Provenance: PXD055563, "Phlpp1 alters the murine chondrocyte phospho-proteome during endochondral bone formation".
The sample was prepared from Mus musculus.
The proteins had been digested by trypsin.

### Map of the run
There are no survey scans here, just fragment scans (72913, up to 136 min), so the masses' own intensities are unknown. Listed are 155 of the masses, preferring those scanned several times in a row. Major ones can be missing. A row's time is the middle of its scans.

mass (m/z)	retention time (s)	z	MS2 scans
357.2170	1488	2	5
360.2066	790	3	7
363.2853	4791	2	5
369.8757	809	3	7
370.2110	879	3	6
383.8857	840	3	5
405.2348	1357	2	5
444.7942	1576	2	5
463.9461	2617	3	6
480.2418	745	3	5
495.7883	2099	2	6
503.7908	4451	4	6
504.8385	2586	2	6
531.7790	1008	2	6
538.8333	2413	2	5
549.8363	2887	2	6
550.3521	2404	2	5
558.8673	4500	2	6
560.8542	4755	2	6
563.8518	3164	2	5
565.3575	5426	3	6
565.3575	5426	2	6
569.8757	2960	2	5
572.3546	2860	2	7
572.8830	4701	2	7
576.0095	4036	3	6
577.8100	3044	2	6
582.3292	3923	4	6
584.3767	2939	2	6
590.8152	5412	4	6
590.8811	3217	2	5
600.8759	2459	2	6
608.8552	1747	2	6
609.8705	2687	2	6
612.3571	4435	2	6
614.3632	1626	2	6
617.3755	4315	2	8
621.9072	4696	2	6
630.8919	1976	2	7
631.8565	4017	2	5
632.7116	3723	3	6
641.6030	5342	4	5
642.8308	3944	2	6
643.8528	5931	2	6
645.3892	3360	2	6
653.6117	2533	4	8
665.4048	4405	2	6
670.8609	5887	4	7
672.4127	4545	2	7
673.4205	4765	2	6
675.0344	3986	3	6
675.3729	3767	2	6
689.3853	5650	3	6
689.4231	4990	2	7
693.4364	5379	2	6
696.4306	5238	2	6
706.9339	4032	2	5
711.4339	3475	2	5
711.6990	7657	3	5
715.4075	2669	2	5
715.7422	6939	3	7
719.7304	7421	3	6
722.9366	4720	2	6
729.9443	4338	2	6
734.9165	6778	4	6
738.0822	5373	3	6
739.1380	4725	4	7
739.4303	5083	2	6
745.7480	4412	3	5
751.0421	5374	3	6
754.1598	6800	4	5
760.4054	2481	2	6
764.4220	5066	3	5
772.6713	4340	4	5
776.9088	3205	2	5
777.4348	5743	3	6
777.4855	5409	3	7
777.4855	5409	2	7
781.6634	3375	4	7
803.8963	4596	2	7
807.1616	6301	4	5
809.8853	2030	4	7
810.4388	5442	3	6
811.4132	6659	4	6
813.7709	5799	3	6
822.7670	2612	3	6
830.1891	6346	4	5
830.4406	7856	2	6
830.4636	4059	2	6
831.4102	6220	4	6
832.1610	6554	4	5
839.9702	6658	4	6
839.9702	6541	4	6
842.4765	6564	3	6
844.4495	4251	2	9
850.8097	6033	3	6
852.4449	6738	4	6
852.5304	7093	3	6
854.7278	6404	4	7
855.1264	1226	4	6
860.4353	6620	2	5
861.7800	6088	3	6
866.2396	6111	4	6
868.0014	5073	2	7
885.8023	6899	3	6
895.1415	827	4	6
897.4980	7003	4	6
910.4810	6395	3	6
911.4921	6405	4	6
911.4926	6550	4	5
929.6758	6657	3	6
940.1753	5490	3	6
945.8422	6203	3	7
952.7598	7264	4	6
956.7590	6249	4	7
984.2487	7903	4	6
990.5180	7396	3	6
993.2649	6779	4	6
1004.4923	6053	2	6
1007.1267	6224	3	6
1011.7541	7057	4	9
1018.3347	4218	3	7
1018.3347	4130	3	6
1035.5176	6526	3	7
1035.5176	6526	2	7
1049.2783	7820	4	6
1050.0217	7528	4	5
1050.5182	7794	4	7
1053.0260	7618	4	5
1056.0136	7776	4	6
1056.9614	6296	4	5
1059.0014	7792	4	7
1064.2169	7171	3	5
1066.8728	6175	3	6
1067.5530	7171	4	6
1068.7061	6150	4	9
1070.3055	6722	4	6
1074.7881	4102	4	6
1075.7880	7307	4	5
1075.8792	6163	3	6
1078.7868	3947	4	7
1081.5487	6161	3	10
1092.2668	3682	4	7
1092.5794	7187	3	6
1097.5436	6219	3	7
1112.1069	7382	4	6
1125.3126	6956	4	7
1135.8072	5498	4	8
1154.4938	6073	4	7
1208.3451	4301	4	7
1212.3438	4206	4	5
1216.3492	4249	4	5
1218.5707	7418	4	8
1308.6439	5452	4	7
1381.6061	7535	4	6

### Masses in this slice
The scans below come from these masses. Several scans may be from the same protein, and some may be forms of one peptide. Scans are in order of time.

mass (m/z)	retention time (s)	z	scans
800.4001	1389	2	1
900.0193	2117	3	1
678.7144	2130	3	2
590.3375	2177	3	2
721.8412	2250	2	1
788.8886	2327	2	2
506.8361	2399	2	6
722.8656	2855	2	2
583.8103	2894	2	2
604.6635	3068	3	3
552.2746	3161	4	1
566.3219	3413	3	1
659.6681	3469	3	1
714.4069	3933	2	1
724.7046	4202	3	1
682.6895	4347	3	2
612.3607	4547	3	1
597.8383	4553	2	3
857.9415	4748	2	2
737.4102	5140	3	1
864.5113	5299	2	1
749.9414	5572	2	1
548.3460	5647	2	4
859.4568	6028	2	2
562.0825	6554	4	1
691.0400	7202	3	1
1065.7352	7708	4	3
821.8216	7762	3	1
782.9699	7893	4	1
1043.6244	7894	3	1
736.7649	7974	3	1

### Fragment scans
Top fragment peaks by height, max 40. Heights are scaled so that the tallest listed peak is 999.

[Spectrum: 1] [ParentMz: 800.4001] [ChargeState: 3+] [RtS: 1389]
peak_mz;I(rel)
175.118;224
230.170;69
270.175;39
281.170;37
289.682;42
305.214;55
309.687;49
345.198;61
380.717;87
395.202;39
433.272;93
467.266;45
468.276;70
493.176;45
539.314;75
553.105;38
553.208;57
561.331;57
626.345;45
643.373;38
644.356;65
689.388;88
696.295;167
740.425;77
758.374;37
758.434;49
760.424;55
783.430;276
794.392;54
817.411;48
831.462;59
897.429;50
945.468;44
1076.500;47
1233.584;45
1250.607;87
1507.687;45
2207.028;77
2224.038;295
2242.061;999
Putative IDs: {"[+304.2071]-QQQAATSESSNQSETSVRR as its M+1 isotope": "probable, 90%"}
Protein: E3 ubiquitin-protein ligase HUWE1 (Huwe1, Q7TMY8)
Annotation: 175.118 -> y1+, 309.687 -> y5++, 1250.607 -> y11+, 433.272 -> b1+, 561.331 -> b2+, 689.388 -> b3+, 760.424 -> b4+, 831.462 -> b5+, 817.411 -> y7-NH3+, 945.468 -> y8-NH3+, 1233.584 -> y11-NH3+, 2207.028 -> b18-NH3+, 794.392 -> p-NH3+++, 305.214 -> tag ion

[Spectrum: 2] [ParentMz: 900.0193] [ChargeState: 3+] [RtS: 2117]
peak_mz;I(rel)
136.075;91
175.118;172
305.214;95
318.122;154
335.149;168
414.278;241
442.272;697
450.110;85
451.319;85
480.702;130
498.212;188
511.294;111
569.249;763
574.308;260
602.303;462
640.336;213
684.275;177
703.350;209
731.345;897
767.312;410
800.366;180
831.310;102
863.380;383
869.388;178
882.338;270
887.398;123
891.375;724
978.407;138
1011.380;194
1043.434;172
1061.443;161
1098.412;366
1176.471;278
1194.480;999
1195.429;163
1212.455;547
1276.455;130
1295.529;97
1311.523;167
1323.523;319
Putative IDs: {"[+304.2071]-HC[+57.0215]EC[+57.0215]STDEVNSEDM[+15.9949]DAYC[+57.0215]R": "confident, 99%"}
Protein: Integrin beta-1 (Itgb1, P09055)
Annotation: 175.118 -> y1+, 335.149 -> y2+, 498.212 -> y3+, 569.249 -> y4+, 684.275 -> y5+, 831.310 -> y6+, 1276.455 -> y10+, 442.272 -> b1+, 602.303 -> b2+, 731.345 -> b3+, 891.375 -> b4+, 978.407 -> b5+, 1194.480 -> b7+, 1323.523 -> b8+, 318.122 -> y2-NH3+, 767.312 -> y6-CH4SO+, 882.338 -> y7-CH4SO+, 1011.380 -> y8-CH4SO+, 1098.412 -> y9-CH4SO+, 1212.455 -> y10-CH4SO+, 1311.523 -> y11-CH4SO+, 480.702 -> b5-H2O++, 1061.443 -> b6-H2O+, 1176.471 -> b7-H2O+, 414.278 -> a1+, 574.308 -> a2+, 703.350 -> a3+, 863.380 -> a4+, 1295.529 -> a8+, 450.110 -> int. C[+57.0215]EC[+57.0215], 136.075 -> immonium Y, 305.214 -> tag ion

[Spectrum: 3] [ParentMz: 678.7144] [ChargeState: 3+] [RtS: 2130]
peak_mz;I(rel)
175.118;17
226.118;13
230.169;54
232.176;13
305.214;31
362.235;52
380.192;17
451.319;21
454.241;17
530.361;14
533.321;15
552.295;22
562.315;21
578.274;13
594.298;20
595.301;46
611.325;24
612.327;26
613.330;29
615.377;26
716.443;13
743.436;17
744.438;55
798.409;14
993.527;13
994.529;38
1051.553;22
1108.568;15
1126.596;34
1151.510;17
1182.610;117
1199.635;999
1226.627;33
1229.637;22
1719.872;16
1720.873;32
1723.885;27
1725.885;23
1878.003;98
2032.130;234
Putative IDs: {"[+304.2071]-GAEQSGSDDK[+304.2071]K[+304.2071]": "probable, 90%"}
Protein: Acyl-CoA-binding domain-containing protein 5 (Acbd5, Q5XG73)
Annotation: 451.319 -> y1+, 362.235 -> b1+, 562.315 -> b3+, 1151.510 -> b9+, 305.214 -> tag ion

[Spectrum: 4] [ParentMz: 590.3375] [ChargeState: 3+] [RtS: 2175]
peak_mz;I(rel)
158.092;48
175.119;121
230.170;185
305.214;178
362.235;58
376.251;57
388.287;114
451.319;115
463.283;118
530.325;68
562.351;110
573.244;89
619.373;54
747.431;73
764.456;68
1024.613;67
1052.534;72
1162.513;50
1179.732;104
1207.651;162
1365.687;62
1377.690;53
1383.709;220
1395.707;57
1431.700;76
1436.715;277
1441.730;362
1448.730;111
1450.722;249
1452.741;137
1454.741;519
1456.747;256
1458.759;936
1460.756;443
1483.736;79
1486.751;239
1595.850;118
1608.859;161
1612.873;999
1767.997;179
Putative IDs: {"[+304.2071]-GTVGQK[+304.2071]PTC[+57.0215]GR": "probable, 90%"}
Protein: Protein phosphatase 1 regulatory subunit 1B (Ppp1r1b, Q60829)
Annotation: 175.119 -> y1+, 1207.651 -> y8+, 362.235 -> b1+, 463.283 -> b2+, 562.351 -> b3+, 619.373 -> b4+, 747.431 -> b5+, 1179.732 -> b6+, 158.092 -> y1-NH3+, 573.244 -> y5-NH3+, 305.214 -> tag ion

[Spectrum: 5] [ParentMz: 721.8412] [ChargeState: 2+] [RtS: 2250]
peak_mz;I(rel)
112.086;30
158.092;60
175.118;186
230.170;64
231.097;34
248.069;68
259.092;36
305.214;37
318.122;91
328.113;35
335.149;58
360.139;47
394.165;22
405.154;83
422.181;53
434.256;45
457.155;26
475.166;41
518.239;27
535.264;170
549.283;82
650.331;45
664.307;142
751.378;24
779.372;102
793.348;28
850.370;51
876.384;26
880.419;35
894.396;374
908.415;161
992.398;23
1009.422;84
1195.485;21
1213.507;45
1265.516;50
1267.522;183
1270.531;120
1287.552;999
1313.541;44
Putative IDs: {"[+304.2071]-EDTEEISC[+57.0215]R": "confident, 99%"}
Protein: B-cell lymphoma/leukemia 10 (Bcl10, Q9Z0H7)
Annotation: 175.118 -> y1+, 335.149 -> y2+, 422.181 -> y3+, 535.264 -> y4+, 664.307 -> y5+, 793.348 -> y6+, 894.396 -> y7+, 1009.422 -> y8+, 434.256 -> b1+, 549.283 -> b2+, 650.331 -> b3+, 779.372 -> b4+, 908.415 -> b5+, 158.092 -> y1-NH3+, 318.122 -> y2-NH3+, 405.154 -> y3-NH3+, 518.239 -> y4-NH3+, 876.384 -> y7-H2O+, 992.398 -> y8-NH3+, 751.378 -> a4+, 880.419 -> a5+, 231.097 -> int. TE, 248.069 -> int. SC[+57.0215], 259.092 -> int. EE, 360.139 -> int. TEE, 475.166 -> int. DTEE, 112.086 -> immonium R-NH3, 305.214 -> tag ion

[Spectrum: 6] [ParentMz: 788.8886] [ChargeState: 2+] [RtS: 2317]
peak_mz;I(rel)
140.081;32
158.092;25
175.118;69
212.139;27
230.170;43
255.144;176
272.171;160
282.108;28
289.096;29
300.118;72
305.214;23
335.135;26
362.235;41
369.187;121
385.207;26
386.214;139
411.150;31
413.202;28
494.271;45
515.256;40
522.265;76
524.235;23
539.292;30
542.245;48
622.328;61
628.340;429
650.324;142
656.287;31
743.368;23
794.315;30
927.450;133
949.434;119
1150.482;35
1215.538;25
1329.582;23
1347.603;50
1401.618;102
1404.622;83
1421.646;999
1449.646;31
Putative IDs: {"[+304.2071]-GC[+57.0215]QPSDIENPR": "confident, 99%"}
Protein: Integrin beta-1 (Itgb1, P09055)
Annotation: 175.118 -> y1+, 272.171 -> y2+, 386.214 -> y3+, 515.256 -> y4+, 628.340 -> y5+, 743.368 -> y6+, 927.450 -> y8+, 1215.538 -> y10+, 362.235 -> b1+, 522.265 -> b2+, 650.324 -> b3+, 949.434 -> b6+, 158.092 -> y1-NH3+, 255.144 -> y2-NH3+, 369.187 -> y3-NH3+, 494.271 -> a2+, 622.328 -> a3+, 282.108 -> int. PSD-H2O, 289.096 -> int. C[+57.0215]Q, 300.118 -> int. PSD, 413.202 -> int. PSDI, 542.245 -> int. PSDIE, 656.287 -> int. PSDIEN, 305.214 -> tag ion

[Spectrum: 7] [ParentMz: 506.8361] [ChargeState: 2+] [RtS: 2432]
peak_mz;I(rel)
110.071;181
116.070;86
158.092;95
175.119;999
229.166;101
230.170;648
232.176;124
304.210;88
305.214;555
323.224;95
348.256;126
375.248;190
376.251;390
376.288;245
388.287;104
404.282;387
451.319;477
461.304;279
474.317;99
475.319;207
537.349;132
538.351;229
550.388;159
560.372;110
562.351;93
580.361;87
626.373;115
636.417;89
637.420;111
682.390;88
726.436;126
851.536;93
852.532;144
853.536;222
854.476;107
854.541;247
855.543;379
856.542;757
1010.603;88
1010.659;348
Putative IDs: none found

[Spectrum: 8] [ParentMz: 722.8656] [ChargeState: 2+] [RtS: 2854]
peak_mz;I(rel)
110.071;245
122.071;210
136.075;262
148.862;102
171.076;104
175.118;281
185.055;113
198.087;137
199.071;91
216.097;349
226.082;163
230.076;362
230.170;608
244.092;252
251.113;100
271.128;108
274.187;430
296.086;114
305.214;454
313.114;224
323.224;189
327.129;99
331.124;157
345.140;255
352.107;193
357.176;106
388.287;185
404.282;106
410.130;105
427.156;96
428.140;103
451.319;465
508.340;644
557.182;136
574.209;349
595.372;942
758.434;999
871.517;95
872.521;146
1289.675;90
Putative IDs: {"DNTNEIYSGK[+304.2071]": "confident, 99%"}
Protein: Integrin beta-1 (Itgb1, P09055)
Annotation: 451.319 -> y1+, 508.340 -> y2+, 595.372 -> y3+, 758.434 -> y4+, 871.517 -> y5+, 230.076 -> b2+, 331.124 -> b3+, 574.209 -> b5+, 313.114 -> b3-H2O+, 427.156 -> b4-H2O+, 428.140 -> b4-NH3+, 557.182 -> b5-NH3+, 198.087 -> int. NT-H2O, 216.097 -> int. NT, 226.082 -> int. NE-H2O, 244.092 -> int. NE, 327.129 -> int. TNE-H2O, 345.140 -> int. TNE, 357.176 -> int. NEI, 136.075 -> immonium Y, 305.214 -> tag ion

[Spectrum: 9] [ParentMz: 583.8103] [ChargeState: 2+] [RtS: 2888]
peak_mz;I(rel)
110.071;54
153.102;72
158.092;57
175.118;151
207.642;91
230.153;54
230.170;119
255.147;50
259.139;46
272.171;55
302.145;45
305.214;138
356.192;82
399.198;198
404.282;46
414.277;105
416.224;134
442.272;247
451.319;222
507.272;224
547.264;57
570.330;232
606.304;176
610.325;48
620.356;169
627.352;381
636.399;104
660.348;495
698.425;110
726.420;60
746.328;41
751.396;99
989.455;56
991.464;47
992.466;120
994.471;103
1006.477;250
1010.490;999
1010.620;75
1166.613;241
Putative IDs: {"[+304.2071]-SDIMPSGR": "confident, 99%"}
Protein: Pumilio homolog 2 (Pum2, Q80U58)
Annotation: 175.118 -> y1+, 416.224 -> y4+, 547.264 -> y5+, 660.348 -> y6+, 507.272 -> b2+, 620.356 -> b3+, 751.396 -> b4+, 158.092 -> y1-NH3+, 302.145 -> y3-NH3+, 399.198 -> y4-NH3+, 1166.613 -> p+, 305.214 -> tag ion

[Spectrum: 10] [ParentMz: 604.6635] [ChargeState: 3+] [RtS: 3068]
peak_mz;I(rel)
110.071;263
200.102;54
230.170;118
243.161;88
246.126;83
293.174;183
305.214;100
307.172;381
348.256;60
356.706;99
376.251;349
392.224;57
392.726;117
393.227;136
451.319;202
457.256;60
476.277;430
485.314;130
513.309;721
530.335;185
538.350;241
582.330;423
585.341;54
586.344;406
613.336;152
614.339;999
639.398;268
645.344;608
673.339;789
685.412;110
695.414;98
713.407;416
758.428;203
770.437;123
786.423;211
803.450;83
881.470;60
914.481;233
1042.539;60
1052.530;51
Putative IDs: {"[+304.2071]-AHC[+57.0215]IQQMTSK[+304.2071]": "confident, 99%"}
Protein: Septin-5 (Septin5, Q9Z2Q6)
Annotation: 451.319 -> y1+, 538.350 -> y2+, 639.398 -> y3+, 770.437 -> y4+, 376.251 -> b1+, 513.309 -> b2+, 673.339 -> b3+, 786.423 -> b4+, 914.481 -> b5+, 1042.539 -> b6+, 881.470 -> y5-NH3+, 348.256 -> a1+, 485.314 -> a2+, 645.344 -> a3+, 758.428 -> a4+, 110.071 -> immonium H, 305.214 -> tag ion

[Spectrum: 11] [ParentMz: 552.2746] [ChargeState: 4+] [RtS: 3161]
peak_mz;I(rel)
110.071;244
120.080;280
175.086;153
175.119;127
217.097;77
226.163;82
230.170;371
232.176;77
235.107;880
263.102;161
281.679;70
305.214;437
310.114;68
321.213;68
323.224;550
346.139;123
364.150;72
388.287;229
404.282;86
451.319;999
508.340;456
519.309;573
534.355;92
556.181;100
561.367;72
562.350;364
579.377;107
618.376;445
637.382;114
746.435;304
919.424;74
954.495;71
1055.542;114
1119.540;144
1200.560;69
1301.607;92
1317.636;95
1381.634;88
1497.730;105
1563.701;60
Putative IDs: {"[+304.2071]-DFTVSAM[+15.9949]HGDMDQK[+304.2071]": "possible, 45%", "[+304.2071]-DFTVSAMHGDM[+15.9949]DQK[+304.2071]": "unlikely, 15%"}
Same sequence; the site is what is uncertain.
Protein: Eukaryotic initiation factor 4A-I (Eif4a1, P60843), if the peptide is right
Annotation (first sequence): 451.319 -> y1+, 226.163 -> y1++, 579.377 -> y2+, 1381.634 -> b10+, 561.367 -> y2-H2O+, 562.350 -> y2-NH3+, 281.679 -> y2-NH3++, 1317.636 -> b10-CH4SO+, 1563.701 -> b12-CH4SO+, 310.114 -> int. HGD, 110.071 -> immonium H, 120.080 -> immonium F, 305.214 -> tag ion

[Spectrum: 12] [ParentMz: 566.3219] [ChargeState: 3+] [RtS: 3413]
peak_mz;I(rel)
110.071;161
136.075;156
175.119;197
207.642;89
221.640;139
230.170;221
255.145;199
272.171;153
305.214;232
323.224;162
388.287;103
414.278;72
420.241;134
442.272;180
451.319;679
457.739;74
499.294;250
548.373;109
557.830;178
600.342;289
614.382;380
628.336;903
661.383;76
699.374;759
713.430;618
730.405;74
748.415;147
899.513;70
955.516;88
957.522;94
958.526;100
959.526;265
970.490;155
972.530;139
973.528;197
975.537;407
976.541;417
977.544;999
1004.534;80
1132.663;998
Putative IDs: {"[+304.2071]-HGEAVDGLYK[+304.2071]": "confident, 99%"}
Protein: Dihydroorotate dehydrogenase (quinone), mitochondrial (Dhodh, O35435)
Annotation: 451.319 -> y1+, 614.382 -> y2+, 899.513 -> y5+, 442.272 -> b1+, 221.640 -> b1++, 499.294 -> b2+, 628.336 -> b3+, 699.374 -> b4+, 970.490 -> b7+, 414.278 -> a1+, 600.342 -> a3+, 110.071 -> immonium H, 136.075 -> immonium Y, 305.214 -> tag ion

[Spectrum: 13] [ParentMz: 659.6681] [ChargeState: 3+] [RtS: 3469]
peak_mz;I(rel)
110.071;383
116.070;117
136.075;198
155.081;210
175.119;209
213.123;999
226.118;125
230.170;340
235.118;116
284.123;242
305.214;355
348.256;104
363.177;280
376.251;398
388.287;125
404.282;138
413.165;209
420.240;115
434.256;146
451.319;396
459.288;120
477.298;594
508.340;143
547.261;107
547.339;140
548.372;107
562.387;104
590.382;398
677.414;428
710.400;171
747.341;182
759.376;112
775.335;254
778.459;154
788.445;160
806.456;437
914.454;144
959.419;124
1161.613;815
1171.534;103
Putative IDs: {"[+304.2071]-ATLSEPGEEPQHPSPP": "confident, 99%"}
Protein: Protein phosphatase 1 regulatory subunit 1B (Ppp1r1b, Q60829)
Annotation: 116.070 -> y1+, 213.123 -> y2+, 759.376 -> y7+, 1171.534 -> y11+, 376.251 -> b1+, 477.298 -> b2+, 590.382 -> b3+, 677.414 -> b4+, 806.456 -> b5+, 459.288 -> b2-H2O+, 788.445 -> b5-H2O+, 348.256 -> a1+, 562.387 -> a3+, 778.459 -> a5+, 155.081 -> int. PG, 226.118 -> int. PQ, 235.118 -> int. HP, 284.123 -> int. EPG, 363.177 -> int. PQH, 413.165 -> int. EPGE, 547.261 -> int. PQHPS, 110.071 -> immonium H, 305.214 -> tag ion

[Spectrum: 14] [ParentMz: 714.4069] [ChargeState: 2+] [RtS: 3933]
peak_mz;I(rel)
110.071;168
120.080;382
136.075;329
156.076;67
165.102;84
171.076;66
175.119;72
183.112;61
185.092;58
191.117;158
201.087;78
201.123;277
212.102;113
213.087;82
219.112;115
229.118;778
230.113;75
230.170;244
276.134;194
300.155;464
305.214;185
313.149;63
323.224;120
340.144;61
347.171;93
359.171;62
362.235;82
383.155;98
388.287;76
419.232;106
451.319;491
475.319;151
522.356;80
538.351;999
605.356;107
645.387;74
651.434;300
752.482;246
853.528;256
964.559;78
Putative IDs: {"VEAFQTTISK[+304.2071]": "confident, 99%"}
Protein: Proteasome activator complex subunit 2 (Psme2, P97372)
Annotation: 451.319 -> y1+, 538.351 -> y2+, 651.434 -> y3+, 752.482 -> y4+, 853.528 -> y5+, 229.118 -> b2+, 300.155 -> b3+, 964.559 -> y6-NH3+, 201.123 -> a2+, 191.117 -> int. AF-CO, 201.087 -> int. EA, 212.102 -> int. QT-H2O, 219.112 -> int. AF, 230.113 -> int. QT, 276.134 -> int. FQ, 347.171 -> int. AFQ, 120.080 -> immonium F, 305.214 -> tag ion

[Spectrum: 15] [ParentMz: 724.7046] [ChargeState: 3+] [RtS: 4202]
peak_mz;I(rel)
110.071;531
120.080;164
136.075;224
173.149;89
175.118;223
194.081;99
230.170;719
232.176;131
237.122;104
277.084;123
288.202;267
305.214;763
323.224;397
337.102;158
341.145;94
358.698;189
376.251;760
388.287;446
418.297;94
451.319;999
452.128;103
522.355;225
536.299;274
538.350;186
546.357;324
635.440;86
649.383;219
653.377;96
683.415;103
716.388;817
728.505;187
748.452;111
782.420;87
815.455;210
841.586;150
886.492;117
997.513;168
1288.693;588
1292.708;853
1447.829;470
Putative IDs: {"[+304.2071]-APQDVAM[+15.9949]EDLEDK[+304.2071]S": "confident, 99%"}
Protein: Uncharacterized protein C11orf98 homolog (Q9D937)
Annotation: 538.350 -> y2+, 653.377 -> y3+, 782.420 -> y4+, 376.251 -> b1+, 716.388 -> b4+, 815.455 -> b5+, 886.492 -> b6+, 305.214 -> tag ion

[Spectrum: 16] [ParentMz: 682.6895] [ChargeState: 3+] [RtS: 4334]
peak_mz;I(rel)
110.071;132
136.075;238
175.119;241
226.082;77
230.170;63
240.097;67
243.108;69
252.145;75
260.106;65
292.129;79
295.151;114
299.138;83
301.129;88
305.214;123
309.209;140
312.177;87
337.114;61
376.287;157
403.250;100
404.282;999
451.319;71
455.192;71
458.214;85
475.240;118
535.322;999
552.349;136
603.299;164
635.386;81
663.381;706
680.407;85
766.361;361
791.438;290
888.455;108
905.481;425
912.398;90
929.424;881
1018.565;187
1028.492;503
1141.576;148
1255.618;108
Putative IDs: {"[+304.2071]-VMQQNLVYYQYHR": "confident, 99%"}
Protein: Cartilage-associated protein (Crtap, Q9CYD3)
Annotation: 175.119 -> y1+, 312.177 -> y2+, 475.240 -> y3+, 603.299 -> y4+, 766.361 -> y5+, 929.424 -> y6+, 1028.492 -> y7+, 1141.576 -> y8+, 1255.618 -> y9+, 404.282 -> b1+, 535.322 -> b2+, 663.381 -> b3+, 791.438 -> b4+, 905.481 -> b5+, 1018.565 -> b6+, 295.151 -> y2-NH3+, 458.214 -> y3-NH3+, 912.398 -> y6-NH3+, 888.455 -> b5-NH3+, 376.287 -> a1+, 635.386 -> a3+, 243.108 -> int. QN, 260.106 -> int. MQ, 292.129 -> int. YQ, 301.129 -> int. YH, 455.192 -> int. YYQ, 110.071 -> immonium H, 136.075 -> immonium Y, 305.214 -> tag ion

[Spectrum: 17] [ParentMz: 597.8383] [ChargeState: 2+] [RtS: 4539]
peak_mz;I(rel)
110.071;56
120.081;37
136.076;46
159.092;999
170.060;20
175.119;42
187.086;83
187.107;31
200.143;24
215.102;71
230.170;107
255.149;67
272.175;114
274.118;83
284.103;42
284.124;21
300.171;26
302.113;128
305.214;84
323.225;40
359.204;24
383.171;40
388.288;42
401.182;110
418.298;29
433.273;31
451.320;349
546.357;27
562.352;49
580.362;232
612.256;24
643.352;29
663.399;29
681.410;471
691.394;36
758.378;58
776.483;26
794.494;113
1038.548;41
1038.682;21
Putative IDs: {"VDWLTEK[+304.2071]": "confident, 99%"}
Protein: Eukaryotic initiation factor 4A-I (Eif4a1, P60843) (or a close relative)
Annotation: 451.320 -> y1+, 580.362 -> y2+, 681.410 -> y3+, 794.494 -> y4+, 215.102 -> b2+, 401.182 -> b3+, 562.352 -> y2-H2O+, 663.399 -> y3-H2O+, 776.483 -> y4-H2O+, 383.171 -> b3-H2O+, 187.107 -> a2+, 272.175 -> int. WL-CO, 274.118 -> int. DW-CO, 300.171 -> int. WL, 302.113 -> int. DW, 159.092 -> immonium W, 305.214 -> tag ion

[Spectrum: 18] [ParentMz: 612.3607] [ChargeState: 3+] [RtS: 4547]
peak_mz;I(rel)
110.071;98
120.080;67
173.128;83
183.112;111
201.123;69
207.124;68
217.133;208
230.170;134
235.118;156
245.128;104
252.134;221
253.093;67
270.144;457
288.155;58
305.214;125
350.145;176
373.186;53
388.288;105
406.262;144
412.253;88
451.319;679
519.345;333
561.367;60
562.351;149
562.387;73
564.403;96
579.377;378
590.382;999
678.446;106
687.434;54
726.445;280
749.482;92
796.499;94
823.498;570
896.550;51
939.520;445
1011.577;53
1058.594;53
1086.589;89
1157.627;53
Putative IDs: none found

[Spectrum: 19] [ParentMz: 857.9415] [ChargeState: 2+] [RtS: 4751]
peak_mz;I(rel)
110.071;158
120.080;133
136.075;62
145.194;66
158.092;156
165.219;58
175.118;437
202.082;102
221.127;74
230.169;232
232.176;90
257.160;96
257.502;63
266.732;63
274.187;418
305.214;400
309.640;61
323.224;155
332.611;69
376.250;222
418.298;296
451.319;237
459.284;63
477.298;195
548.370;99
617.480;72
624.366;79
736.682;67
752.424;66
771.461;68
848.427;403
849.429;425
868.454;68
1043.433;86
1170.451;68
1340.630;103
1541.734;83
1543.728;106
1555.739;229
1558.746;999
Putative IDs: {"[+304.2071]-ATFQDSNMLEVR": "probable, 95%"}
Protein: Dihydroorotate dehydrogenase (quinone), mitochondrial (Dhodh, O35435)
Annotation: 175.118 -> y1+, 274.187 -> y2+, 848.427 -> y7+, 376.250 -> b1+, 477.298 -> b2+, 624.366 -> b3+, 752.424 -> b4+, 158.092 -> y1-NH3+, 257.160 -> y2-NH3+, 459.284 -> b2-H2O+, 849.429 -> p-NH3++, 120.080 -> immonium F, 305.214 -> tag ion

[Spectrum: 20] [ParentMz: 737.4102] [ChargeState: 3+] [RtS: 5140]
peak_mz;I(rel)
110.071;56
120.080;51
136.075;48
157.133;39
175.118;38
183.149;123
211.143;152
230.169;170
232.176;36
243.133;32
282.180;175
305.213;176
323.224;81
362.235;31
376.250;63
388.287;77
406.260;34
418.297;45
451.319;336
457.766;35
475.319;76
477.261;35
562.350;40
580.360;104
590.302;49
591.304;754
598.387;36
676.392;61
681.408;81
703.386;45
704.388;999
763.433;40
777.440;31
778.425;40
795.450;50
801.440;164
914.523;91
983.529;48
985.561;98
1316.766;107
Putative IDs: {"[+304.2071]-GNDIPLALESTNTEK[+304.2071]": "confident, 99%"}
Protein: E3 ubiquitin-protein ligase HUWE1 (Huwe1, Q7TMY8)
Annotation: 451.319 -> y1+, 580.360 -> y2+, 681.408 -> y3+, 795.450 -> y4+, 983.529 -> y6+, 362.235 -> b1+, 591.304 -> b3+, 704.388 -> b4+, 801.440 -> b5+, 914.523 -> b6+, 985.561 -> b7+, 562.350 -> y2-H2O+, 777.440 -> y4-H2O+, 778.425 -> y4-NH3+, 676.392 -> a4+, 183.149 -> int. IP-CO, 211.143 -> int. IP, 243.133 -> int. LE, 282.180 -> int. PLA, 305.213 -> tag ion

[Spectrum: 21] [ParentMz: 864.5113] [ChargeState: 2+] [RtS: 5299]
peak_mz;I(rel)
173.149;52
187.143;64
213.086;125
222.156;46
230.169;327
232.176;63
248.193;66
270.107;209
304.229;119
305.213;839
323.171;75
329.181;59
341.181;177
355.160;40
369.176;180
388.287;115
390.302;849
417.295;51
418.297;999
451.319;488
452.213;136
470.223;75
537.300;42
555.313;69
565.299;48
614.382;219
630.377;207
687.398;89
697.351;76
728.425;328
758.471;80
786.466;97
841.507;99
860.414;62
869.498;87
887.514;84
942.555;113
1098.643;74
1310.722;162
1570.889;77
Putative IDs: {"[+304.2071]-LPDGVTINYK[+304.2071]": "confident, 99%"}
Protein: Integrin beta-1 (Itgb1, P09055)
Annotation: 451.319 -> y1+, 614.382 -> y2+, 728.425 -> y3+, 841.507 -> y4+, 942.555 -> y5+, 1098.643 -> y7+, 1310.722 -> y9+, 418.297 -> b1+, 630.377 -> b3+, 687.398 -> b4+, 786.466 -> b5+, 887.514 -> b6+, 869.498 -> b6-H2O+, 390.302 -> a1+, 758.471 -> a5+, 213.086 -> int. PD, 270.107 -> int. PDG, 329.181 -> int. TIN, 369.176 -> int. PDGV, 470.223 -> int. PDGVT, 305.213 -> tag ion

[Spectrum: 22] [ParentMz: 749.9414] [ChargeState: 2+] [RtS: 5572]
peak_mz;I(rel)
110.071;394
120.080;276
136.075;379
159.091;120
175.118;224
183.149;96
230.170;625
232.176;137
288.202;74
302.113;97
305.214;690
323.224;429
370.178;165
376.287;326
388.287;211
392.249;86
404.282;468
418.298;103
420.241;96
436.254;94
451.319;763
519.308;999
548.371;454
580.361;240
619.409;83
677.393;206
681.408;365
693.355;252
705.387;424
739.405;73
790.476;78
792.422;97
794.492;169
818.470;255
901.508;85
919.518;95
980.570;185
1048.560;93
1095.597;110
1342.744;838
Relative to scan 17, this peptide measures about 304.21 Da heavier. The peaks in common include that scan's y1+, y2+, y3+ and y4+. Shifted by that mass: that scan's b2+ to 519.308, b3+ to 705.387.
Putative IDs: {"[+304.2071]-VDWLTEK[+304.2071]": "confident, 99%"}
Protein: Eukaryotic initiation factor 4A-I (Eif4a1, P60843) (or a close relative)
Annotation: 451.319 -> y1+, 580.361 -> y2+, 681.408 -> y3+, 794.492 -> y4+, 980.570 -> y5+, 1095.597 -> y6+, 404.282 -> b1+, 519.308 -> b2+, 705.387 -> b3+, 818.470 -> b4+, 919.518 -> b5+, 1048.560 -> b6+, 901.508 -> b5-H2O+, 376.287 -> a1+, 677.393 -> a3+, 790.476 -> a4+, 302.113 -> int. DW, 159.091 -> immonium W, 305.214 -> tag ion

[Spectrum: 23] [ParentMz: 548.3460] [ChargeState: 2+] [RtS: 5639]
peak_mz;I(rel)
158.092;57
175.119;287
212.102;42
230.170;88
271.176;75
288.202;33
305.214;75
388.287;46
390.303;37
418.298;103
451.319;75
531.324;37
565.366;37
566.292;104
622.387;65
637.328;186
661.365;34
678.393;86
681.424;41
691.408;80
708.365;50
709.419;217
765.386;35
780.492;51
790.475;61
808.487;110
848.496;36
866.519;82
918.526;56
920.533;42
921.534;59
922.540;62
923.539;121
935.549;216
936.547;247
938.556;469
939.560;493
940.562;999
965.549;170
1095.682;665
Putative IDs: {"[+304.2071]-LFGSVLR": "confident, 99%"}
Protein: Cartilage-associated protein (Crtap, Q9CYD3)
Annotation: 175.119 -> y1+, 288.202 -> y2+, 531.324 -> y5+, 678.393 -> y6+, 418.298 -> b1+, 565.366 -> b2+, 622.387 -> b3+, 709.419 -> b4+, 808.487 -> b5+, 158.092 -> y1-NH3+, 271.176 -> y2-NH3+, 661.365 -> y6-NH3+, 691.408 -> b4-H2O+, 790.475 -> b5-H2O+, 390.303 -> a1+, 681.424 -> a4+, 780.492 -> a5+, 1095.682 -> p+, 305.214 -> tag ion

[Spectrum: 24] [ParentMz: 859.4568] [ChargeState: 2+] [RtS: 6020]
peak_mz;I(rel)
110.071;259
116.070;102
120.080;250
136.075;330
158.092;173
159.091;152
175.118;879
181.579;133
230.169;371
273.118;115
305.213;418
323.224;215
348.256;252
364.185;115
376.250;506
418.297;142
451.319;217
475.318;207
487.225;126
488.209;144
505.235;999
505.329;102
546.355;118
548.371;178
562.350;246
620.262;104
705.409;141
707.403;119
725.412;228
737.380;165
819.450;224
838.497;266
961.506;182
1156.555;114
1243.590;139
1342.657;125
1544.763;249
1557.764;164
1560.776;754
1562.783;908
Putative IDs: {"[+304.2071]-AVSYLLFDQSDR": "confident, 99%"}
Protein: Cartilage-associated protein (Crtap, Q9CYD3)
Annotation: 175.118 -> y1+, 505.235 -> y4+, 620.262 -> y5+, 1156.555 -> y9+, 1243.590 -> y10+, 1342.657 -> y11+, 376.250 -> b1+, 475.318 -> b2+, 562.350 -> b3+, 725.412 -> b4+, 838.497 -> b5+, 158.092 -> y1-NH3+, 273.118 -> y2-NH3+, 487.225 -> y4-H2O+, 488.209 -> y4-NH3+, 707.403 -> b4-H2O+, 348.256 -> a1+, 364.185 -> int. SYL, 120.080 -> immonium F, 136.075 -> immonium Y, 305.213 -> tag ion

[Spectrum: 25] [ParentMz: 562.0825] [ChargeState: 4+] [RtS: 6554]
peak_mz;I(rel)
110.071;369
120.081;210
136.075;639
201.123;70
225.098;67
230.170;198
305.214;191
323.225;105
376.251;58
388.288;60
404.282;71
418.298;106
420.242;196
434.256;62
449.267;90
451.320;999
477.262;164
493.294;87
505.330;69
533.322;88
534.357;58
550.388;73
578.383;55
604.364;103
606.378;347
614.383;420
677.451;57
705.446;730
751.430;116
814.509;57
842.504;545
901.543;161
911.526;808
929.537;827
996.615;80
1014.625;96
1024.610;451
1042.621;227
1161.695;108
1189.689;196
Putative IDs: {"[+304.2071]-STLVHSLFLTDLYK[+304.2071]": "confident, 99%"}
Protein: Septin-5 (Septin5, Q9Z2Q6)
Annotation: 451.320 -> y1+, 614.383 -> y2+, 493.294 -> b2+, 606.378 -> b3+, 705.446 -> b4+, 842.504 -> b5+, 929.537 -> b6+, 1042.621 -> b7+, 1189.689 -> b8+, 911.526 -> b6-H2O+, 1024.610 -> b7-H2O+, 578.383 -> a3+, 677.451 -> a4+, 814.509 -> a5+, 901.543 -> a6+, 1014.625 -> a7+, 1161.695 -> a8+, 201.123 -> int. SL, 225.098 -> int. HS, 110.071 -> immonium H, 120.081 -> immonium F, 136.075 -> immonium Y, 305.214 -> tag ion

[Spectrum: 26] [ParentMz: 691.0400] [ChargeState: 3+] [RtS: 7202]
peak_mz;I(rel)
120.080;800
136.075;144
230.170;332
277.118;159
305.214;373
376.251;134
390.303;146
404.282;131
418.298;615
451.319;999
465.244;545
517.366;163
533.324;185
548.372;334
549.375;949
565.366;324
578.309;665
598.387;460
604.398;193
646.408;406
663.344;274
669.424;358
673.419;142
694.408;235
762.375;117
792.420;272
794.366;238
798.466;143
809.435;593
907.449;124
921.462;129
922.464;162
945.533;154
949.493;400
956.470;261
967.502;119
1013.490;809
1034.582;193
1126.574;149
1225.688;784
Putative IDs: {"[+304.2071]-LFEDM[+15.9949]GLFEAFK[+304.2071]": "confident, 99%"}
Protein: cGMP-inhibited 3',5'-cyclic phosphodiesterase 3A (Pde3a, Q9Z0X4)
Annotation: 451.319 -> y1+, 598.387 -> y2+, 669.424 -> y3+, 798.466 -> y4+, 945.533 -> y5+, 418.298 -> b1+, 565.366 -> b2+, 694.408 -> b3+, 809.435 -> b4+, 956.470 -> b5+, 1013.490 -> b6+, 1126.574 -> b7+, 949.493 -> b6-CH4SO+, 390.303 -> a1+, 277.118 -> int. FE, 120.080 -> immonium F, 305.214 -> tag ion

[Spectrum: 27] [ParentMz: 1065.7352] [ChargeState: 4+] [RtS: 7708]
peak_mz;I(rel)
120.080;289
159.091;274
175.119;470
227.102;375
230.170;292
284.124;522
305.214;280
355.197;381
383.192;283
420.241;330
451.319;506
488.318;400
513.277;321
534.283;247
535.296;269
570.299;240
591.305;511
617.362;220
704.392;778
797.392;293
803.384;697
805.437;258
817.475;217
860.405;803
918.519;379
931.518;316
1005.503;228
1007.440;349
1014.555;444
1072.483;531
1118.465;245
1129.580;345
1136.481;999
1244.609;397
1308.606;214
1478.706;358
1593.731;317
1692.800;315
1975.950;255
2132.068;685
Putative IDs: {"[+304.2071]-DNGPDGM[+15.9949]EPEGVIESNWNEIVDSFDDM[+15.9949]NLSESLLR": "probable, 90%"}
Protein: Eukaryotic initiation factor 4A-I (Eif4a1, P60843)
Annotation: 175.119 -> y1+, 488.318 -> y4+, 617.362 -> y5+, 704.392 -> y6+, 817.475 -> y7+, 931.518 -> y8+, 1308.606 -> y11+, 420.241 -> b1+, 534.283 -> b2+, 591.305 -> b3+, 803.384 -> b5+, 860.405 -> b6+, 1007.440 -> b7+, 1136.481 -> b8+, 1014.555 -> y9-CH4SO+, 1129.580 -> y10-CH4SO+, 1244.609 -> y11-CH4SO+, 1478.706 -> y13-CH4SO+, 1593.731 -> y14-CH4SO+, 1692.800 -> y15-CH4SO+, 1072.483 -> b8-CH4SO+, 1118.465 -> b8-H2O+, 227.102 -> int. EP, 284.124 -> int. PEG, 383.192 -> int. PEGV, 120.080 -> immonium F, 159.091 -> immonium W, 305.214 -> tag ion

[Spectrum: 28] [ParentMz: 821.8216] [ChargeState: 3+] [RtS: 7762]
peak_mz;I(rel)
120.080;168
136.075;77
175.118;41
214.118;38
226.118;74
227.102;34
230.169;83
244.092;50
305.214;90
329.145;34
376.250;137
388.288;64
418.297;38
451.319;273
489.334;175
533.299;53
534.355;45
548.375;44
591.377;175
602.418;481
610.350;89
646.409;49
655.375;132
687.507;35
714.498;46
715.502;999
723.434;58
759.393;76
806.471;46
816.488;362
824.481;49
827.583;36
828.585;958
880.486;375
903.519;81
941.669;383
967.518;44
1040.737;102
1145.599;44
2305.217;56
Putative IDs: {"[+304.2071]-ALLLLLVGGVDQSPQGM[+15.9949]K[+304.2071]": "confident, 99%"}
Protein: DNA replication licensing factor MCM7 (Mcm7, Q61881)
Annotation: 451.319 -> y1+, 655.375 -> y3+, 880.486 -> y5+, 967.518 -> y6+, 376.250 -> b1+, 489.334 -> b2+, 602.418 -> b3+, 715.502 -> b4+, 828.585 -> b5+, 941.669 -> b6+, 1040.737 -> b7+, 534.355 -> y2-CH4SO+, 591.377 -> y3-CH4SO+, 816.488 -> y5-CH4SO+, 903.519 -> y6-CH4SO+, 687.507 -> a4+, 214.118 -> int. VGG, 226.118 -> int. PQ, 244.092 -> int. DQ, 329.145 -> int. GGVD, 305.214 -> tag ion

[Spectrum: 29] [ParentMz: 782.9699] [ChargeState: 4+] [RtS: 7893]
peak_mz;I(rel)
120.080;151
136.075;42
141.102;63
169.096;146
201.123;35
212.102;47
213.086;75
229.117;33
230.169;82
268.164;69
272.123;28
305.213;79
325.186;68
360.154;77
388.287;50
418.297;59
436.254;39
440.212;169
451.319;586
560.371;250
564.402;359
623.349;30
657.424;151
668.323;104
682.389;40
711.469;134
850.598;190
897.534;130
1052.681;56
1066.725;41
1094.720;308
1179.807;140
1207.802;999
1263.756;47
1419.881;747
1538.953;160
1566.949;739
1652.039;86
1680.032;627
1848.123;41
Putative IDs: {"[+304.2071]-LK[+304.2071]PFIPDFIPAVGDIDAFLK[+304.2071]": "confident, 99%"}
Protein: Intraflagellar transport protein 46 homolog (Ift46, Q9DB07)
Annotation: 451.319 -> y1+, 564.402 -> y2+, 711.469 -> y3+, 897.534 -> y5+, 418.297 -> b1+, 850.598 -> b2+, 1094.720 -> b4+, 1207.802 -> b5+, 1419.881 -> b7+, 1566.949 -> b8+, 1680.032 -> b9+, 1848.123 -> b11+, 1066.725 -> a4+, 1179.807 -> a5+, 1538.953 -> a8+, 1652.039 -> a9+, 141.102 -> int. PA-CO, 169.096 -> int. PA, 201.123 -> int. DI-CO, 213.086 -> int. PD, 229.117 -> int. DI, 268.164 -> int. PAV, 272.123 -> int. VGD, 325.186 -> int. PAVG, 360.154 -> int. PDF, 440.212 -> int. PAVGD, 120.080 -> immonium F, 305.213 -> tag ion

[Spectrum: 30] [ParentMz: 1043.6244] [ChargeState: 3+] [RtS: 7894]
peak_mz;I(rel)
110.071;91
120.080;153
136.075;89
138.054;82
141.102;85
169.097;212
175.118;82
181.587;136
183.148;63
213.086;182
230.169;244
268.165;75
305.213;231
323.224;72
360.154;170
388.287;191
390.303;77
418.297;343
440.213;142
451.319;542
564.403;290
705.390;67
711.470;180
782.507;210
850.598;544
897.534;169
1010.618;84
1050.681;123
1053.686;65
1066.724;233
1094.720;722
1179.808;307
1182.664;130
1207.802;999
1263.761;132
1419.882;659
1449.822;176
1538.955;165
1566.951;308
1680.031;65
The same neutral mass as scan 29, at another charge and at about the same time. Shared peaks include scan 29's b5+, b7+, b8+, b9+, y1+, y2+, y3+ and y5+.
Putative IDs: {"[+304.2071]-LK[+304.2071]PFIPDFIPAVGDIDAFLK[+304.2071]": "confident, 99%"}
Protein: Intraflagellar transport protein 46 homolog (Ift46, Q9DB07)
Annotation: 451.319 -> y1+, 564.403 -> y2+, 711.470 -> y3+, 782.507 -> y4+, 897.534 -> y5+, 1010.618 -> y6+, 1182.664 -> y8+, 1449.822 -> y11+, 418.297 -> b1+, 850.598 -> b2+, 1094.720 -> b4+, 1207.802 -> b5+, 1419.882 -> b7+, 1566.951 -> b8+, 1680.031 -> b9+, 390.303 -> a1+, 1066.724 -> a4+, 1179.808 -> a5+, 1538.955 -> a8+, 141.102 -> int. PA-CO, 169.097 -> int. PA, 213.086 -> int. PD, 268.165 -> int. PAV, 360.154 -> int. PDF, 440.213 -> int. PAVGD, 120.080 -> immonium F, 305.213 -> tag ion

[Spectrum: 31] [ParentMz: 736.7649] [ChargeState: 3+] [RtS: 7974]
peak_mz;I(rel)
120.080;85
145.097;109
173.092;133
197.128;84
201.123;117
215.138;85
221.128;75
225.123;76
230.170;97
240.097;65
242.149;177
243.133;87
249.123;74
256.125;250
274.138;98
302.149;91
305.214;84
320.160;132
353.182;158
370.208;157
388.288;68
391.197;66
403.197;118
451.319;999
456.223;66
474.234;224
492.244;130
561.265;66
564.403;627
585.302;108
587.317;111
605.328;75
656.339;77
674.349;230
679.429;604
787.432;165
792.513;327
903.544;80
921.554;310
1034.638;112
Putative IDs: {"TATFAISILQQIELDLK[+304.2071]": "confident, 99%"}
Protein: Eukaryotic initiation factor 4A-I (Eif4a1, P60843)
Annotation: 451.319 -> y1+, 564.403 -> y2+, 679.429 -> y3+, 792.513 -> y4+, 921.554 -> y5+, 1034.638 -> y6+, 173.092 -> b2+, 274.138 -> b3+, 492.244 -> b5+, 605.328 -> b6+, 903.544 -> y5-H2O+, 256.125 -> b3-H2O+, 403.197 -> b4-H2O+, 474.234 -> b5-H2O+, 587.317 -> b6-H2O+, 674.349 -> b7-H2O+, 787.432 -> b8-H2O+, 145.097 -> a2+, 201.123 -> int. IS, 215.138 -> int. IE-CO, 221.128 -> int. TF-CO, 225.123 -> int. IE-H2O, 242.149 -> int. LQ, 243.133 -> int. IE, 249.123 -> int. TF, 302.149 -> int. ATF-H2O, 320.160 -> int. ATF, 370.208 -> int. LQQ, 391.197 -> int. ATFA, 120.080 -> immonium F, 305.214 -> tag ion

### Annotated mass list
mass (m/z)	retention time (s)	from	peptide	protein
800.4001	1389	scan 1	[+304.2071]-QQQAATSESSNQSETSVRR as its M+1 isotope	Huwe1
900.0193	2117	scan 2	[+304.2071]-HC[+57.0215]EC[+57.0215]STDEVNSEDM[+15.9949]DAYC[+57.0215]R	Itgb1
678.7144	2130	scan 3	[+304.2071]-GAEQSGSDDK[+304.2071]K[+304.2071]	Acbd5
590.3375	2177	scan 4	[+304.2071]-GTVGQK[+304.2071]PTC[+57.0215]GR	Ppp1r1b
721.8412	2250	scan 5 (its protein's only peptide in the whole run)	[+304.2071]-EDTEEISC[+57.0215]R	Bcl10 (rests on one peptide)
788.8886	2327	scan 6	[+304.2071]-GC[+57.0215]QPSDIENPR	Itgb1
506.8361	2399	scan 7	unassigned	-
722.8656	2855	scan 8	DNTNEIYSGK[+304.2071]	Itgb1
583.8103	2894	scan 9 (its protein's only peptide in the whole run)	[+304.2071]-SDIMPSGR	Pum2 (rests on one peptide)
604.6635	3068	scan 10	[+304.2071]-AHC[+57.0215]IQQMTSK[+304.2071]	Septin5
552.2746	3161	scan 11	[+304.2071]-DFTVSAM[+15.9949]HGDMDQK[+304.2071] (only a guess)	Eif4a1, if the peptide is right
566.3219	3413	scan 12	[+304.2071]-HGEAVDGLYK[+304.2071]	Dhodh
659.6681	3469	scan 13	[+304.2071]-ATLSEPGEEPQHPSPP	Ppp1r1b
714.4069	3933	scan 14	VEAFQTTISK[+304.2071]	Psme2
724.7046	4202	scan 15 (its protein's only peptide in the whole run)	[+304.2071]-APQDVAM[+15.9949]EDLEDK[+304.2071]S	Uncharacterized protein C11orf98 homolog (Q9D937) (rests on one peptide)
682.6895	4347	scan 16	[+304.2071]-VMQQNLVYYQYHR	Crtap
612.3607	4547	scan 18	unassigned	-
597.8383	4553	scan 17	VDWLTEK[+304.2071]	Eif4a1 (or a close relative)
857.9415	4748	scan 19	[+304.2071]-ATFQDSNMLEVR	Dhodh
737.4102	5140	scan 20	[+304.2071]-GNDIPLALESTNTEK[+304.2071]	Huwe1
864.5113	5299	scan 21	[+304.2071]-LPDGVTINYK[+304.2071]	Itgb1
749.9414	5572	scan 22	[+304.2071]-VDWLTEK[+304.2071]	Eif4a1 (or a close relative)
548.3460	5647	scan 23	[+304.2071]-LFGSVLR	Crtap
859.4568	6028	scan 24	[+304.2071]-AVSYLLFDQSDR	Crtap
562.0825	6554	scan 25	[+304.2071]-STLVHSLFLTDLYK[+304.2071]	Septin5
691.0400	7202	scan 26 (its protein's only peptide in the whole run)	[+304.2071]-LFEDM[+15.9949]GLFEAFK[+304.2071]	Pde3a (rests on one peptide)
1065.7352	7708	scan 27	[+304.2071]-DNGPDGM[+15.9949]EPEGVIESNWNEIVDSFDDM[+15.9949]NLSESLLR	Eif4a1
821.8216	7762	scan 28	[+304.2071]-ALLLLLVGGVDQSPQGM[+15.9949]K[+304.2071]	Mcm7
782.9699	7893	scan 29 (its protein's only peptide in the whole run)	[+304.2071]-LK[+304.2071]PFIPDFIPAVGDIDAFLK[+304.2071]	Ift46 (rests on one peptide)
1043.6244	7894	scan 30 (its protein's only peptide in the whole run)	[+304.2071]-LK[+304.2071]PFIPDFIPAVGDIDAFLK[+304.2071]	Ift46 (rests on one peptide)
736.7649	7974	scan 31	TATFAISILQQIELDLK[+304.2071]	Eif4a1

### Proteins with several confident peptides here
- Scans 1 and 20: 2 peptides of E3 ubiquitin-protein ligase HUWE1 (Huwe1, Q7TMY8). These scans cover residues 1719-1733 and 3789-3807 of its 4377 residues.
- Scans 2, 6, 8 and 21: 4 peptides of Integrin beta-1 (Itgb1, P09055). These scans cover residues 74-84, 389-398, 499-517 and 542-551 of its 798 residues.
- Scans 4 and 13: 2 peptides of Protein phosphatase 1 regulatory subunit 1B (Ppp1r1b, Q60829). These scans cover residues 140-150 and 179-194 of its 194 residues.
- Scans 10 and 25: 2 peptides of Septin-5 (Septin5, Q9Z2Q6). These scans cover residues 58-71 and 309-318 of its 369 residues.
- Scans 12 and 19: 2 peptides of Dihydroorotate dehydrogenase (quinone), mitochondrial (Dhodh, O35435). These scans cover residues 70-81 and 100-109 of its 395 residues.
- Scans 16, 23 and 24: 3 peptides of Cartilage-associated protein (Crtap, Q9CYD3). These scans cover residues 107-113 and 317-341 of its 400 residues.
- Scans 17, 22, 27 and 31: 3 peptides of Eukaryotic initiation factor 4A-I (Eif4a1, P60843). These scans cover residues 11-45, 83-99 and 285-291 of its 406 residues. 1 of the peptides could also come from a close relative. Scan 11 may belong here too.